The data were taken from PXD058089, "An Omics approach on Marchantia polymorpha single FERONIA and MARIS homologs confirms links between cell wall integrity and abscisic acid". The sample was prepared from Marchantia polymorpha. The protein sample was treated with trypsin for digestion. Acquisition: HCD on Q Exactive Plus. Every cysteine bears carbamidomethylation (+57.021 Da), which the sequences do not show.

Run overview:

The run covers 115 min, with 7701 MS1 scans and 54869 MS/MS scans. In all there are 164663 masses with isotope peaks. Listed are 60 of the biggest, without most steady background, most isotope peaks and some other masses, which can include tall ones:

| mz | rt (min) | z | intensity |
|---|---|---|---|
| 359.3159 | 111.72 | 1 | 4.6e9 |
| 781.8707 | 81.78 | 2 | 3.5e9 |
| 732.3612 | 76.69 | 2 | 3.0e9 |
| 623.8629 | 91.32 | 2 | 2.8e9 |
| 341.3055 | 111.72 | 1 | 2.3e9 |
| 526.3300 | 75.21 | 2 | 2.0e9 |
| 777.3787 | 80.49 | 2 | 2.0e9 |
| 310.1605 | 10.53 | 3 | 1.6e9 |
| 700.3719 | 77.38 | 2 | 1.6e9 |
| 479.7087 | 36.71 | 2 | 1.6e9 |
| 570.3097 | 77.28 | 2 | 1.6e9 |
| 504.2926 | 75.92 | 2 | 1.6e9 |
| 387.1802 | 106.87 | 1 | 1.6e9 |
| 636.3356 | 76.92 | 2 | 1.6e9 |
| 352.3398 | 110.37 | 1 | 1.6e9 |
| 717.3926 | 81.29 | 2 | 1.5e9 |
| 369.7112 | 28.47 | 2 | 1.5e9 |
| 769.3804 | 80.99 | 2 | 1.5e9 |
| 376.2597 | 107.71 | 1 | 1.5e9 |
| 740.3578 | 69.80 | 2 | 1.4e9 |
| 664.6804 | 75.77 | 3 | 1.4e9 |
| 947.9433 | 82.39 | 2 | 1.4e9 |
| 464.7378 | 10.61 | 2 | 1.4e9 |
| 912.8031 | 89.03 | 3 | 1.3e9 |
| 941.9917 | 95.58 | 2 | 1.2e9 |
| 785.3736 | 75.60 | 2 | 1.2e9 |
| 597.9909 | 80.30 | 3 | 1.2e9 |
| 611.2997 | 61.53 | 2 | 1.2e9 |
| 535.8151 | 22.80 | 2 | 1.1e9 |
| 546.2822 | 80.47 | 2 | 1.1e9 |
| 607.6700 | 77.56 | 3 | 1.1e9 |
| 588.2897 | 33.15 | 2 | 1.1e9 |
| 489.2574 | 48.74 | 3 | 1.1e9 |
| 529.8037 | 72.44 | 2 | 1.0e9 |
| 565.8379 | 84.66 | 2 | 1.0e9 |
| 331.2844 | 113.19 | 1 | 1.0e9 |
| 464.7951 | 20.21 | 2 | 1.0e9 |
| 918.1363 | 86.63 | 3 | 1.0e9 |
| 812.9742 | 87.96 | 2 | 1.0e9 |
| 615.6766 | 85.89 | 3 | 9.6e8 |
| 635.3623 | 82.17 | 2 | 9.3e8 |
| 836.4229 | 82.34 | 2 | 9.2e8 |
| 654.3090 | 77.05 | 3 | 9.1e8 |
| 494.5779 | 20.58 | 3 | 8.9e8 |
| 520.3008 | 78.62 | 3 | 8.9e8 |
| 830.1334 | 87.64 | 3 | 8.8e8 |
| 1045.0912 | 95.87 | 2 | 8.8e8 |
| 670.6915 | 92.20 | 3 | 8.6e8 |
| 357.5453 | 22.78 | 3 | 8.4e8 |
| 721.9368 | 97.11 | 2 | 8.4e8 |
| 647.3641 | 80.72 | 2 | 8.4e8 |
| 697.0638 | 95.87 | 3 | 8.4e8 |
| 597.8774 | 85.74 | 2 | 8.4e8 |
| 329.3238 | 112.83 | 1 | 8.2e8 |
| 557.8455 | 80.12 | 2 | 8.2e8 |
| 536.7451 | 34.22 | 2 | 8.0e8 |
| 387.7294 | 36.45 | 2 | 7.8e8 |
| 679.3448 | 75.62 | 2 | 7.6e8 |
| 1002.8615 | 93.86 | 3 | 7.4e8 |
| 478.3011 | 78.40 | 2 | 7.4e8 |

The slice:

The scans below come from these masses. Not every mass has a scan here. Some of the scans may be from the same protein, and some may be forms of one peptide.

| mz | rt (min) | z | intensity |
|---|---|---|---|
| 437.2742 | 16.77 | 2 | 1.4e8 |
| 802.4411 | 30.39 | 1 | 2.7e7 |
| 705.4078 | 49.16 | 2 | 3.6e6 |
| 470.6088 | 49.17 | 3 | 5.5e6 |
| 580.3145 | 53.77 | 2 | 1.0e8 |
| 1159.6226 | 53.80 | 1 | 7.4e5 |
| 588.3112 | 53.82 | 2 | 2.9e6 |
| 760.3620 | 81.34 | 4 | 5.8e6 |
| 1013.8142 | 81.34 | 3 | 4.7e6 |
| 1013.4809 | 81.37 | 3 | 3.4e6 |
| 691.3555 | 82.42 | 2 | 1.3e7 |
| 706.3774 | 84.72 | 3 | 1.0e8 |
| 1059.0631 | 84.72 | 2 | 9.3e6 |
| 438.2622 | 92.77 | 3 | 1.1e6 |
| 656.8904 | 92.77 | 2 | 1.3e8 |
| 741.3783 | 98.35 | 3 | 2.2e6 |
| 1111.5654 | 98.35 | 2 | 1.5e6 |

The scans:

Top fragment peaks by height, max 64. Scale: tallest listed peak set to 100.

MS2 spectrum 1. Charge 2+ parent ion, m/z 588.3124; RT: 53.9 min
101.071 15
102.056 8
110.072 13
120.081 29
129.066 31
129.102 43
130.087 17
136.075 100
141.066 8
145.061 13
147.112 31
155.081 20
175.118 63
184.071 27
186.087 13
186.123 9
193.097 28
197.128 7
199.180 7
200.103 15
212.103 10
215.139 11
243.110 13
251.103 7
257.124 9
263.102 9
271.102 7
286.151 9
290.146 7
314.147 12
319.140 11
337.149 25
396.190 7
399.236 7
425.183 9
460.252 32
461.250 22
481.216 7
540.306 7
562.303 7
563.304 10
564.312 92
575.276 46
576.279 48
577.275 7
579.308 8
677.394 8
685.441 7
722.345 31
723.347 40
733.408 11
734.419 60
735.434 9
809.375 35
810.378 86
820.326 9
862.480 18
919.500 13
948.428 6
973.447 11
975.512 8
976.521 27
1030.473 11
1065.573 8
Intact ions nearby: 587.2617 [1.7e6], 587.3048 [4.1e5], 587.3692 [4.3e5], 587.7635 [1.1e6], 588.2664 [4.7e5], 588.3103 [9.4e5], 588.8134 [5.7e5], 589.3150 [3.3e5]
Sequence: AGAGGQGLP[+15.9949]LYR (prob. 65%); something unlisted (prob. 35%)
From: phosphopyruvate hydratase (AXG93_2839s1230, A0A176VEL9), if the peptide is right
Fragment matches:
mz,ion
101.071,a(2)+
129.066,b(2)+
136.075,imm(Y)
175.118,y(1)+
186.087,int. GAG
200.103,b(3)+
243.110,int. GGQ
257.124,b(4)+
286.151,a(5)+
314.147,b(5)+
425.183,b(6)-NH3+
460.252,y(8)++
481.216,b(7)-H2O+
564.312,y(4)+
579.308,p-H2O++
677.394,y(5)+
734.419,y(6)+
862.480,y(7)+
919.500,y(8)+
976.521,y(9)+

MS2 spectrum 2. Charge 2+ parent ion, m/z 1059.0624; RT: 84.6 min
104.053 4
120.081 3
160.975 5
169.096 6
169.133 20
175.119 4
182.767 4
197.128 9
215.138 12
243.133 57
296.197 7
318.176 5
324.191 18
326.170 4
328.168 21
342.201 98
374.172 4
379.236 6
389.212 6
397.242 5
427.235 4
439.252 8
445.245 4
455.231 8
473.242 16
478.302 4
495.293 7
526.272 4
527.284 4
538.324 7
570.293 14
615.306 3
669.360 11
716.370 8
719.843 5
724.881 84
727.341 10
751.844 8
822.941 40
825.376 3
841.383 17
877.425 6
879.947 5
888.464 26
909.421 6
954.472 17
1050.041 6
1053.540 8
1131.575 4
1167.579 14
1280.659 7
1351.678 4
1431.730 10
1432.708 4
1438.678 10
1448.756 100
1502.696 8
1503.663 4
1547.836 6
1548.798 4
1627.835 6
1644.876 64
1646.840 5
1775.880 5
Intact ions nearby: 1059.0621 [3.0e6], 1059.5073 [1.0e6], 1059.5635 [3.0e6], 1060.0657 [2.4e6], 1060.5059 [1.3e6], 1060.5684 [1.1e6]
Sequence: ELVMPVPALNVINGGSHAGNK (prob. 99%)
From: phosphopyruvate hydratase (AXG93_2839s1230, A0A176VEL9)
Fragment matches:
mz,ion
104.053,imm(M)
169.096,int. PA
169.133,int. PV-CO
197.128,int. PV
215.138,a(2)+
243.133,b(2)+
318.176,y(3)+
324.191,b(3)-H2O+
328.168,int. VMP
342.201,b(3)+
389.212,y(4)+
427.235,int. VMPV
445.245,a(4)+
455.231,b(4)-H2O+
473.242,b(4)+
478.302,int. PVPAL
495.293,int. PALNV
526.272,y(5)+
570.293,b(5)+
669.360,b(6)+
716.370,y(15)-NH3++
724.881,y(15)++
727.341,y(8)+
822.941,y(17)++
841.383,y(9)+
879.947,y(18)-NH3++
888.464,y(18)++
954.472,y(10)+
1053.540,y(11)+
1167.579,y(12)+
1280.659,y(13)+
1431.730,y(15)-NH3+
1448.756,y(15)+
1547.836,y(16)+
1627.835,y(17)-NH3+
1644.876,y(17)+

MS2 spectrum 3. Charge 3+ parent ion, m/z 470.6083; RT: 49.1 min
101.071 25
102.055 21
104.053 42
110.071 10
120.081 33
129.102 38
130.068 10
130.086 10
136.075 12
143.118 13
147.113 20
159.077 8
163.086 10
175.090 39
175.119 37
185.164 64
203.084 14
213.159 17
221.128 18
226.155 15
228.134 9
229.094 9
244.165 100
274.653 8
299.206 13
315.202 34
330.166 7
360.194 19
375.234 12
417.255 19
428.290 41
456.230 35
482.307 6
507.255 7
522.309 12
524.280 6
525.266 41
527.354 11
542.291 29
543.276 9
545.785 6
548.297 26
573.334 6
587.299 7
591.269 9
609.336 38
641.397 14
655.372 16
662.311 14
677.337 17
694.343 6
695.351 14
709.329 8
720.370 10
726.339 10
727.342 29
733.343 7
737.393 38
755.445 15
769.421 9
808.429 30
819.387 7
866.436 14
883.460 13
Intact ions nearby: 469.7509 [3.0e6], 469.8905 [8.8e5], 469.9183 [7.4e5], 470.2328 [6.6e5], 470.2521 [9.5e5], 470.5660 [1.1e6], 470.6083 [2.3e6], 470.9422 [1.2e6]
Sequence: KAVENINNVLAPK (prob. 99%)
From: phosphopyruvate hydratase (AXG93_2839s1230, A0A176VEL9)
Fragment matches:
mz,ion
102.055,imm(E)
129.102,y(1)-H2O+
130.086,y(1)-NH3+
147.113,y(1)+
226.155,y(2)-H2O+
244.165,y(2)+
299.206,b(3)+
315.202,y(3)+
428.290,y(4)+
524.280,b(5)-H2O+
525.266,b(5)-NH3+
527.354,y(5)+
542.291,b(5)+
641.397,y(6)+
655.372,b(6)+
755.445,y(7)+
769.421,b(7)+
866.436,b(8)-NH3+
883.460,b(8)+

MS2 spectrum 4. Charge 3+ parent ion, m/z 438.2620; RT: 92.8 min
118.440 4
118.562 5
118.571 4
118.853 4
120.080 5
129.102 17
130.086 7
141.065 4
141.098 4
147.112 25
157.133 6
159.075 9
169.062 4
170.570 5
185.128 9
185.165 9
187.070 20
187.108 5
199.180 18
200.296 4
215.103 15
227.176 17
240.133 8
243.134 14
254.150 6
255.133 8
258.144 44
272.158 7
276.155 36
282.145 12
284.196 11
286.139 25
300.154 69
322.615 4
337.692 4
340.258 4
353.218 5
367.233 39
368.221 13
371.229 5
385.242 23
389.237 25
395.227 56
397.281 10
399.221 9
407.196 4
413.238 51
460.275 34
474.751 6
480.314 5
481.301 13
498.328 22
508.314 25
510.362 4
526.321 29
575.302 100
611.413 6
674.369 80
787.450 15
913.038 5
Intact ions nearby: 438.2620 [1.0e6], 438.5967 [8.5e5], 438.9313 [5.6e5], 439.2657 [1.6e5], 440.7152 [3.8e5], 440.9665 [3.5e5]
Sequence: EGLILLVDAIEK (prob. 99%)
From: phosphopyruvate hydratase (AXG93_2839s1230, A0A176VEL9)
Fragment matches:
mz,ion
129.102,y(1)-H2O+
130.086,y(1)-NH3+
147.112,y(1)+
157.133,int. AI-CO
159.075,a(2)+
169.062,b(2)-H2O+
185.128,int. AI
187.070,b(2)+
187.108,int. VD-CO
199.180,int. LI-CO
215.103,int. VD
227.176,int. LI
243.134,int. IE
258.144,y(2)-H2O+
272.158,a(3)+
276.155,y(2)+
282.145,b(3)-H2O+
284.196,int. GLI
286.139,int. VDA
300.154,b(3)+
337.692,y(6)++
340.258,int. LIL
371.229,y(3)-H2O+
385.242,a(4)+
389.237,y(3)+
395.227,b(4)-H2O+
397.281,int. GLIL
399.221,int. LVDA
413.238,b(4)+
460.275,y(4)+
498.328,a(5)+
508.314,b(5)-H2O+
526.321,b(5)+
575.302,y(5)+
674.369,y(6)+
787.450,y(7)+

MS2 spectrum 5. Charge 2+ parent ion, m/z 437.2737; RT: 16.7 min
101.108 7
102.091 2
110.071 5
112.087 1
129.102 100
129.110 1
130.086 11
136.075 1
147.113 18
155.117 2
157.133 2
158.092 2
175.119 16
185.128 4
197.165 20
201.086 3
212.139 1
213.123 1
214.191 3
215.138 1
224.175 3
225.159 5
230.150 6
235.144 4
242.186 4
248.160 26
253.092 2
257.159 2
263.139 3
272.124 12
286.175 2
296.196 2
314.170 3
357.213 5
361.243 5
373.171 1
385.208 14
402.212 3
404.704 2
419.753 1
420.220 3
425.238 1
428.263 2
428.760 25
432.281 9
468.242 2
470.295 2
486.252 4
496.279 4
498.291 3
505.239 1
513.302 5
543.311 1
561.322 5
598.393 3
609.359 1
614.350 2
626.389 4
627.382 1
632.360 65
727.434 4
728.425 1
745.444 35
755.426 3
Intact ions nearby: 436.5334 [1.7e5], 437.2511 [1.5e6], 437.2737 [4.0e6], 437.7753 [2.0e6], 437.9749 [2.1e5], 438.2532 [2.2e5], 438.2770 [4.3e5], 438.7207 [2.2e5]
Sequence: KIAEAITK (prob. 99%)
From: phosphopyruvate hydratase (AXG93_2839s1230, A0A176VEL9)
Fragment matches:
mz,ion
101.108,a(1)+
129.102,y(1)-H2O+
130.086,y(1)-NH3+
147.113,y(1)+
157.133,int. IA-CO
185.128,int. IA
201.086,int. AE
213.123,b(4)-NH3++
214.191,a(2)+
215.138,int. IT
224.175,b(2)-H2O+
225.159,b(2)-NH3+
230.150,y(2)-H2O+
242.186,b(2)+
248.160,y(2)+
272.124,int. AEA
286.175,int. AIT
296.196,b(3)-NH3+
314.170,int. IAE
361.243,y(3)+
385.208,int. IAEA
425.238,b(4)-NH3+
428.263,p-H2O++
428.760,p-NH3++
432.281,y(4)+
496.279,b(5)-NH3+
513.302,b(5)+
543.311,y(5)-H2O+
561.322,y(5)+
598.393,a(6)+
609.359,b(6)-NH3+
614.350,y(6)-H2O+
626.389,b(6)+
632.360,y(6)+
727.434,b(7)+
728.425,y(7)-NH3+
745.444,y(7)+

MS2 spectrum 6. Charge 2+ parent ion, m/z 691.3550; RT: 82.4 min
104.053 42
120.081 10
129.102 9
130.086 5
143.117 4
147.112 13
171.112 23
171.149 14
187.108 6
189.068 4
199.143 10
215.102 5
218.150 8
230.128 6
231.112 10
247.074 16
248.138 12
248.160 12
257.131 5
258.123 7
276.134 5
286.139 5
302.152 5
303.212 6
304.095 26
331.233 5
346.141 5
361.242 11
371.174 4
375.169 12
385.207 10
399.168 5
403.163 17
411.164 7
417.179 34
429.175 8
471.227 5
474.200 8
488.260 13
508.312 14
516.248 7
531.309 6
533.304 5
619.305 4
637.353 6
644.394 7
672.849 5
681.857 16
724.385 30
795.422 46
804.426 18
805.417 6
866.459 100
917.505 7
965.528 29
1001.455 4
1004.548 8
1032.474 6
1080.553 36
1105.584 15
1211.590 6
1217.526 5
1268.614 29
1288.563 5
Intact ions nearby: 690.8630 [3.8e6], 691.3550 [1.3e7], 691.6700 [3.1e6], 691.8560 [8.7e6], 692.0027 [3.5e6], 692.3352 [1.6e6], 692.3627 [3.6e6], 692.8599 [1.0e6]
Sequence: IGMDVAASEFLTK (prob. 99%)
From: phosphopyruvate hydratase (AXG93_2839s1230, A0A176VEL9)
Fragment matches:
mz,ion
104.053,imm(M)
120.081,imm(F)
129.102,y(1)-H2O+
130.086,y(1)-NH3+
143.117,a(2)+
147.112,y(1)+
171.112,b(2)+
187.108,int. DV-CO
189.068,int. GM
215.102,int. DV
247.074,int. MD
248.160,y(2)+
286.139,int. DVA
302.152,b(3)+
304.095,int. GMD
346.141,int. MDV
361.242,y(3)+
399.168,b(4)-H2O+
403.163,int. GMDV
417.179,b(4)+
508.312,y(4)+
516.248,b(5)+
637.353,y(5)+
724.385,y(6)+
795.422,y(7)+
866.459,y(8)+
965.528,y(9)+
1080.553,y(10)+
1211.590,y(11)+
1268.614,y(12)+

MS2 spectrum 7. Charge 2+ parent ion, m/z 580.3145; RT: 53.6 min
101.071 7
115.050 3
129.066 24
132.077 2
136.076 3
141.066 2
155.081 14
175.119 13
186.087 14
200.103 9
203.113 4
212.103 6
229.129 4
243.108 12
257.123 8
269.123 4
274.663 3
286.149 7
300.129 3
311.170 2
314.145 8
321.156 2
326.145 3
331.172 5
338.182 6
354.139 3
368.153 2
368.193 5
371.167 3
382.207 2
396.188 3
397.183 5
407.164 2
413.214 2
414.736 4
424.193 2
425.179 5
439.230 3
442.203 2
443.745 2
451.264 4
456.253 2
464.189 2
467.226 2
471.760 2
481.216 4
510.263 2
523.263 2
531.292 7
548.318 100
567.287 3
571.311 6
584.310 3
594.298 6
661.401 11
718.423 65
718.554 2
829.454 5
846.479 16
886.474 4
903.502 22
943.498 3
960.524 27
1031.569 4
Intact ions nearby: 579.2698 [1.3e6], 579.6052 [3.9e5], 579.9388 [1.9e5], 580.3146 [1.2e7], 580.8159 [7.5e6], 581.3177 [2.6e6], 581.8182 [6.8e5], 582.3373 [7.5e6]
Sequence: AGAGGQGLPLYR (prob. 99%)
From: phosphopyruvate hydratase (AXG93_2839s1230, A0A176VEL9)
Fragment matches:
mz,ion
101.071,a(2)+
115.050,int. GG
129.066,b(2)+
136.076,imm(Y)
175.119,y(1)+
186.087,int. GQ
200.103,b(3)+
229.129,a(4)+
243.108,int. GGQ
257.123,b(4)+
286.149,a(5)+
300.129,int. GGQG
314.145,b(5)+
321.156,y(2)-NH3+
338.182,y(2)+
424.193,b(6)-H2O+
425.179,b(6)-NH3+
442.203,b(6)+
443.745,y(8)-NH3++
451.264,y(3)+
481.216,b(7)-H2O+
531.292,y(4)-NH3+
548.318,y(4)+
571.311,p-H2O++
594.298,b(8)-H2O+
661.401,y(5)+
718.423,y(6)+
829.454,y(7)-NH3+
846.479,y(7)+
886.474,y(8)-NH3+
903.502,y(8)+
943.498,y(9)-NH3+
960.524,y(9)+
1031.569,y(10)+

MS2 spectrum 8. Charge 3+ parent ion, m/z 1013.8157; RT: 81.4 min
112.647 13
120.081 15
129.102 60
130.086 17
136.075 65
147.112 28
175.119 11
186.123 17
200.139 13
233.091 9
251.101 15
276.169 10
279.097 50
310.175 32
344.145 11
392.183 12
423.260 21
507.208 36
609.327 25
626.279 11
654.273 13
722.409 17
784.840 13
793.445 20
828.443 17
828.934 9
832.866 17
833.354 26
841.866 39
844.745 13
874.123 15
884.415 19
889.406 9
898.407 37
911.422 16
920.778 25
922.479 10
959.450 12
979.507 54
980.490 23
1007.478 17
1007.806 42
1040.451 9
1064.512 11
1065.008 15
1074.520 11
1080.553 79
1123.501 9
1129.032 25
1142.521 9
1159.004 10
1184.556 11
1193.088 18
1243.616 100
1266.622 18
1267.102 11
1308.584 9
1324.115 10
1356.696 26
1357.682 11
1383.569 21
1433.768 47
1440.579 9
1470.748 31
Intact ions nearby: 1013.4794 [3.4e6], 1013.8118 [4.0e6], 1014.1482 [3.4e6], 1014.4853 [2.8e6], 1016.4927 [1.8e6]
Sequence: YDLDFKEENNDGKNIYTGEALGELYK via the M+1 peak (prob. 99%)
From: phosphopyruvate hydratase (AXG93_2839s1230, A0A176VEL9)
Fragment matches:
mz,ion
120.081,imm(F)
129.102,y(1)-H2O+
130.086,y(1)-NH3+
136.075,imm(Y)
147.112,y(1)+
186.123,int. GK
251.101,a(2)+
276.169,int. FK
279.097,b(2)+
310.175,y(2)+
344.145,int. DLD
392.183,b(3)+
423.260,y(3)+
507.208,b(4)+
609.327,y(5)+
626.279,a(5)+
654.273,b(5)+
722.409,y(6)+
784.840,b(13)++
793.445,y(7)+
828.443,y(15)++
832.866,b(14)-H2O++
833.354,b(14)-NH3++
841.866,b(14)++
889.406,b(15)-H2O++
898.407,b(15)++
911.422,b(7)+
920.778,y(24)+++
922.479,y(8)+
979.507,y(9)+
1007.478,p-H2O+++
1007.806,p-NH3+++
1040.451,b(8)+
1064.512,y(19)++
1065.008,y(19)++ 13C
1080.553,y(10)+
1123.501,b(19)++
1129.032,y(20)++
1159.004,b(20)++
1184.556,y(21)-NH3++
1193.088,y(21)++
1243.616,y(11)+
1266.622,y(22)++
1308.584,b(23)++
1324.115,y(23)++
1356.696,y(12)+
1383.569,b(11)+
1440.579,b(12)+
1470.748,y(13)+

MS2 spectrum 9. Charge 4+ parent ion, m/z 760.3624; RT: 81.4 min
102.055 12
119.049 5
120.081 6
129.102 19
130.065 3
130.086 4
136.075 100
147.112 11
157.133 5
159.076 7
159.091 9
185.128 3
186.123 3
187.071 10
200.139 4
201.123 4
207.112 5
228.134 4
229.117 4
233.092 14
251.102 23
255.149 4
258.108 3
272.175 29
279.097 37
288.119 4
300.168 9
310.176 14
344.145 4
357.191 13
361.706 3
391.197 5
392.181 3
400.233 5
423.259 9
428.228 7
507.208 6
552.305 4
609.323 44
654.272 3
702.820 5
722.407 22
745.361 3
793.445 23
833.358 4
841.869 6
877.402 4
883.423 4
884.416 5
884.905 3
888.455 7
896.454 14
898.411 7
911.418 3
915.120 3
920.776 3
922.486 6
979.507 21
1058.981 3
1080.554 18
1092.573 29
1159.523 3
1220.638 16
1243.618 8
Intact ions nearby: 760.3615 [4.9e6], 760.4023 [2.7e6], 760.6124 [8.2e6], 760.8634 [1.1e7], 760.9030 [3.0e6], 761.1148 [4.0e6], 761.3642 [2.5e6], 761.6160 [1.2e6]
Sequence: YDLDFKEENNDGKNIYTGEALGELYK (prob. 99%)
From: phosphopyruvate hydratase (AXG93_2839s1230, A0A176VEL9)
Fragment matches:
mz,ion
102.055,imm(E)
120.081,imm(F)
129.102,y(1)-H2O+
130.086,y(1)-NH3+
136.075,imm(Y)
147.112,y(1)+
157.133,int. AL-CO
159.076,int. TG
185.128,int. AL
186.123,int. GK
187.071,int. GE
200.139,int. NI-CO
201.123,int. DL-CO
228.134,int. NI
229.117,int. DL
251.102,a(2)+
258.108,int. GEA
279.097,b(2)+
288.119,int. TGE
300.168,int. GKN
310.176,y(2)+
344.145,int. DLD
361.706,y(6)++
391.197,int. DFK
392.181,b(3)+
423.259,y(3)+
507.208,b(4)+
552.305,y(4)+
609.323,y(5)+
654.272,b(5)+
722.407,y(6)+
793.445,y(7)+
833.358,b(14)-NH3++
841.869,b(14)++
883.423,a(7)+
898.411,b(15)++
911.418,b(7)+
920.776,y(24)+++
922.486,y(8)+
979.507,y(9)+
1058.981,b(18)++
1080.554,y(10)+
1243.618,y(11)+

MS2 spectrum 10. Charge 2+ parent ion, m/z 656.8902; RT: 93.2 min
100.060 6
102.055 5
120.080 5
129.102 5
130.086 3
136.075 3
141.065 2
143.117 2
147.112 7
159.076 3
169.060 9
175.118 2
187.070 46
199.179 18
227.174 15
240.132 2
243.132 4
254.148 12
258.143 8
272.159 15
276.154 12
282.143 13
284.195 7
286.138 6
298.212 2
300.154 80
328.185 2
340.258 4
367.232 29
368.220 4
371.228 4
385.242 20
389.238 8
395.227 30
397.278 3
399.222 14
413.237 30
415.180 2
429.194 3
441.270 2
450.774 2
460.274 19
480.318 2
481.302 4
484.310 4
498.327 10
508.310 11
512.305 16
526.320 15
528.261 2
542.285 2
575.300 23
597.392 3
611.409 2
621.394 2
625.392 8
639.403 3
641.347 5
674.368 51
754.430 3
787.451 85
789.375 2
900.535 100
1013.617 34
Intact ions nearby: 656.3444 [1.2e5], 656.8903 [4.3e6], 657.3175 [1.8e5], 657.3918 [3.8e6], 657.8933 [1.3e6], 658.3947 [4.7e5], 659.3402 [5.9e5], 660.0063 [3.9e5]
The same neutral mass as scan 4, at another charge and at about the same time. Recurring here: scan 4's b(5)+, y(1)+, y(2)+, y(3)+, y(4)+, y(5)+, y(6)+ and y(7)+.
Sequence: EGLILLVDAIEK (prob. 99%)
From: phosphopyruvate hydratase (AXG93_2839s1230, A0A176VEL9)
Fragment matches:
mz,ion
102.055,a(1)+
129.102,y(1)-H2O+
130.086,y(1)-NH3+
147.112,y(1)+
159.076,a(2)+
169.060,b(2)-H2O+
187.070,b(2)+
199.179,int. LI-CO
227.174,int. LI
243.132,int. IE
258.143,y(2)-H2O+
272.159,a(3)+
276.154,y(2)+
282.143,b(3)-H2O+
284.195,int. GLI
286.138,int. VDA
300.154,b(3)+
328.185,int. LVD
340.258,int. LIL
371.228,y(3)-H2O+
385.242,a(4)+
389.238,y(3)+
395.227,b(4)-H2O+
397.278,int. GLIL
399.222,int. LVDA
413.237,b(4)+
429.194,int. DAIE
441.270,int. LLVD
450.774,y(8)++
460.274,y(4)+
498.327,a(5)+
508.310,b(5)-H2O+
526.320,b(5)+
575.300,y(5)+
611.409,a(6)+
621.394,b(6)-H2O+
639.403,b(6)+
674.368,y(6)+
787.451,y(7)+
900.535,y(8)+
1013.617,y(9)+

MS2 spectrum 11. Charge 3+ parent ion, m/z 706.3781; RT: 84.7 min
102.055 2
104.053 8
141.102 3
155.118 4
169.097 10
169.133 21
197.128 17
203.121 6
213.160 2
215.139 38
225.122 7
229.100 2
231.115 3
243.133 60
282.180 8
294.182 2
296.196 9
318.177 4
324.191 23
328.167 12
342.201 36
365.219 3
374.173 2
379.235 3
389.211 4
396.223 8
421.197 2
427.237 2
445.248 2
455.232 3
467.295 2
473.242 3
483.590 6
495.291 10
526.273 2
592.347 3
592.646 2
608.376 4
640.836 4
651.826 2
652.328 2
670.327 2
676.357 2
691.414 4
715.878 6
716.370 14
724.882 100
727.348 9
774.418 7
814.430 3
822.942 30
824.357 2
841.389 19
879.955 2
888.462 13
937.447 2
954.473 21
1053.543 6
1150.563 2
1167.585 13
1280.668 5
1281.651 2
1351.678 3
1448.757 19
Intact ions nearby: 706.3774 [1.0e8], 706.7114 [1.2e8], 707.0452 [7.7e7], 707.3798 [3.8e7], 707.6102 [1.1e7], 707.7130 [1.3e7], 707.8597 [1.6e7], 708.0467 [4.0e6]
Same neutral mass as scan 2, at another charge and at about the same time. Recurring here: scan 2's y(10)+, y(11)+, y(12)+, y(13)+, y(15)+, y(15)++, y(17)++ and y(18)++.
Sequence: ELVMPVPALNVINGGSHAGNK (prob. 99%)
From: phosphopyruvate hydratase (AXG93_2839s1230, A0A176VEL9)
Fragment matches:
mz,ion
102.055,a(1)+
104.053,imm(M)
141.102,int. PA-CO
169.097,int. PA
169.133,int. PV-CO
197.128,int. PV
203.121,int. VM-CO
213.160,int. LV
215.139,a(2)+
225.122,b(2)-H2O+
229.100,int. MP
231.115,int. VM
243.133,b(2)+
282.180,int. PAL
294.182,int. PVP
318.177,y(3)+
324.191,b(3)-H2O+
328.167,int. VMP
342.201,b(3)+
365.219,int. PVPA
389.211,y(4)+
396.223,int. PALN
421.197,y(9)++
427.237,int. VMPV
445.248,a(4)+
455.232,b(4)-H2O+
473.242,b(4)+
495.291,int. PALNV
526.273,y(5)+
592.347,int. PVPALN
592.646,y(18)+++
608.376,int. PALNVI
640.836,y(13)++
670.327,y(7)+
676.357,y(14)++
715.878,y(15)-H2O++
716.370,y(15)-NH3++
724.882,y(15)++
727.348,y(8)+
774.418,y(16)++
814.430,y(17)-NH3++
822.942,y(17)++
824.357,y(9)-NH3+
841.389,y(9)+
879.955,y(18)-NH3++
888.462,y(18)++
937.447,y(10)-NH3+
954.473,y(10)+
1053.543,y(11)+
1150.563,y(12)-NH3+
1167.585,y(12)+
1280.668,y(13)+
1448.757,y(15)+

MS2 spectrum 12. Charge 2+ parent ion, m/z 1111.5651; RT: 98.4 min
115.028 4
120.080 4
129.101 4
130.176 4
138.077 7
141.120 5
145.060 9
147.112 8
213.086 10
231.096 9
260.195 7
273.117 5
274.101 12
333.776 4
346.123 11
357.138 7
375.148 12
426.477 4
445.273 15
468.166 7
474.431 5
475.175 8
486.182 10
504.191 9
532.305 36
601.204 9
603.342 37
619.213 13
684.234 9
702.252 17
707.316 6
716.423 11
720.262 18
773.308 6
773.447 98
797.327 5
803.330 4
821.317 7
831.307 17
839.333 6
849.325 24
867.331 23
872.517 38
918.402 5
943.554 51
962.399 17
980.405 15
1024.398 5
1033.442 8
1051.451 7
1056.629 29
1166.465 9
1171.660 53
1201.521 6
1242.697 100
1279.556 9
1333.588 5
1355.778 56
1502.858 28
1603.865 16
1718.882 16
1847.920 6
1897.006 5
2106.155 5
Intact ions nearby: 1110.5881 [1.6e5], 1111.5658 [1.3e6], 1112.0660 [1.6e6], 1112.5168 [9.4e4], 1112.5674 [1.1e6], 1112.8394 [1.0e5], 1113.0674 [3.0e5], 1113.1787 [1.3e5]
Sequence: SGETEDTFIADLAVGLASGQIK (prob. 99%)
From: phosphopyruvate hydratase (AXG93_2839s1230, A0A176VEL9)
Fragment matches:
mz,ion
120.080,imm(F)
129.101,y(1)-H2O+
145.060,b(2)+
147.112,y(1)+
213.086,int. ET-H2O
231.096,int. ET
260.195,y(2)+
273.117,int. SGQ
274.101,b(3)+
346.123,int. TED
357.138,b(4)-H2O+
375.148,b(4)+
445.273,y(4)+
486.182,b(5)-H2O+
504.191,b(5)+
532.305,y(5)+
601.204,b(6)-H2O+
603.342,y(6)+
619.213,b(6)+
702.252,b(7)-H2O+
716.423,y(7)+
720.262,b(7)+
773.447,y(8)+
839.333,a(8)+
849.325,b(8)-H2O+
867.331,b(8)+
872.517,y(9)+
943.554,y(10)+
962.399,b(9)-H2O+
980.405,b(9)+
1033.442,b(10)-H2O+
1051.451,b(10)+
1056.629,y(11)+
1171.660,y(12)+
1242.697,y(13)+
1279.556,b(12)+
1355.778,y(14)+
1502.858,y(15)+

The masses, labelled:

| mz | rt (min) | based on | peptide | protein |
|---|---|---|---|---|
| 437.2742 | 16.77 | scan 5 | KIAEAITK | phosphopyruvate hydratase (A0A176VEL9) |
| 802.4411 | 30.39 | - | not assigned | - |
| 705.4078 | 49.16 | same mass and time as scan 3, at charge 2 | KAVENINNVLAPK | phosphopyruvate hydratase (A0A176VEL9) |
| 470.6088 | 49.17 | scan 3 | KAVENINNVLAPK | phosphopyruvate hydratase (A0A176VEL9) |
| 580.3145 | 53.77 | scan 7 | AGAGGQGLPLYR | phosphopyruvate hydratase (A0A176VEL9) |
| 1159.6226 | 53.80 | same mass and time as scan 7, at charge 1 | AGAGGQGLPLYR | phosphopyruvate hydratase (A0A176VEL9) |
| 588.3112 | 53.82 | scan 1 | AGAGGQGLP[+15.9949]LYR (uncertain) | phosphopyruvate hydratase (A0A176VEL9), if the peptide is right |
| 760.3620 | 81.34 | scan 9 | YDLDFKEENNDGKNIYTGEALGELYK | phosphopyruvate hydratase (A0A176VEL9) |
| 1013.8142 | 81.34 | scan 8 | YDLDFKEENNDGKNIYTGEALGELYK via the M+1 peak | phosphopyruvate hydratase (A0A176VEL9) |
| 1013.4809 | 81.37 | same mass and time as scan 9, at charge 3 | YDLDFKEENNDGKNIYTGEALGELYK | phosphopyruvate hydratase (A0A176VEL9) |
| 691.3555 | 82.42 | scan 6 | IGMDVAASEFLTK | phosphopyruvate hydratase (A0A176VEL9) |
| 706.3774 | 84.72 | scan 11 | ELVMPVPALNVINGGSHAGNK | phosphopyruvate hydratase (A0A176VEL9) |
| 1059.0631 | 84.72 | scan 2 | ELVMPVPALNVINGGSHAGNK | phosphopyruvate hydratase (A0A176VEL9) |
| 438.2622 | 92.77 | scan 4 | EGLILLVDAIEK | phosphopyruvate hydratase (A0A176VEL9) |
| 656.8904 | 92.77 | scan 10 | EGLILLVDAIEK | phosphopyruvate hydratase (A0A176VEL9) |
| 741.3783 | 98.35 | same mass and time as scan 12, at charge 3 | SGETEDTFIADLAVGLASGQIK | phosphopyruvate hydratase (A0A176VEL9) |
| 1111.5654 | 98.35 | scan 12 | SGETEDTFIADLAVGLASGQIK | phosphopyruvate hydratase (A0A176VEL9) |

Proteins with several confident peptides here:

- Scans 2, 3, 4, 5, 6, 7, 8, 9, 10, 11 and 12: 8 peptides of phosphopyruvate hydratase (AXG93_2839s1230, A0A176VEL9). These scans cover residues 113-125, 168-179, 189-209, 269-280, 289-301, 305-330, 376-383 and 422-443 of its 479 residues. Scan 1 may belong here too.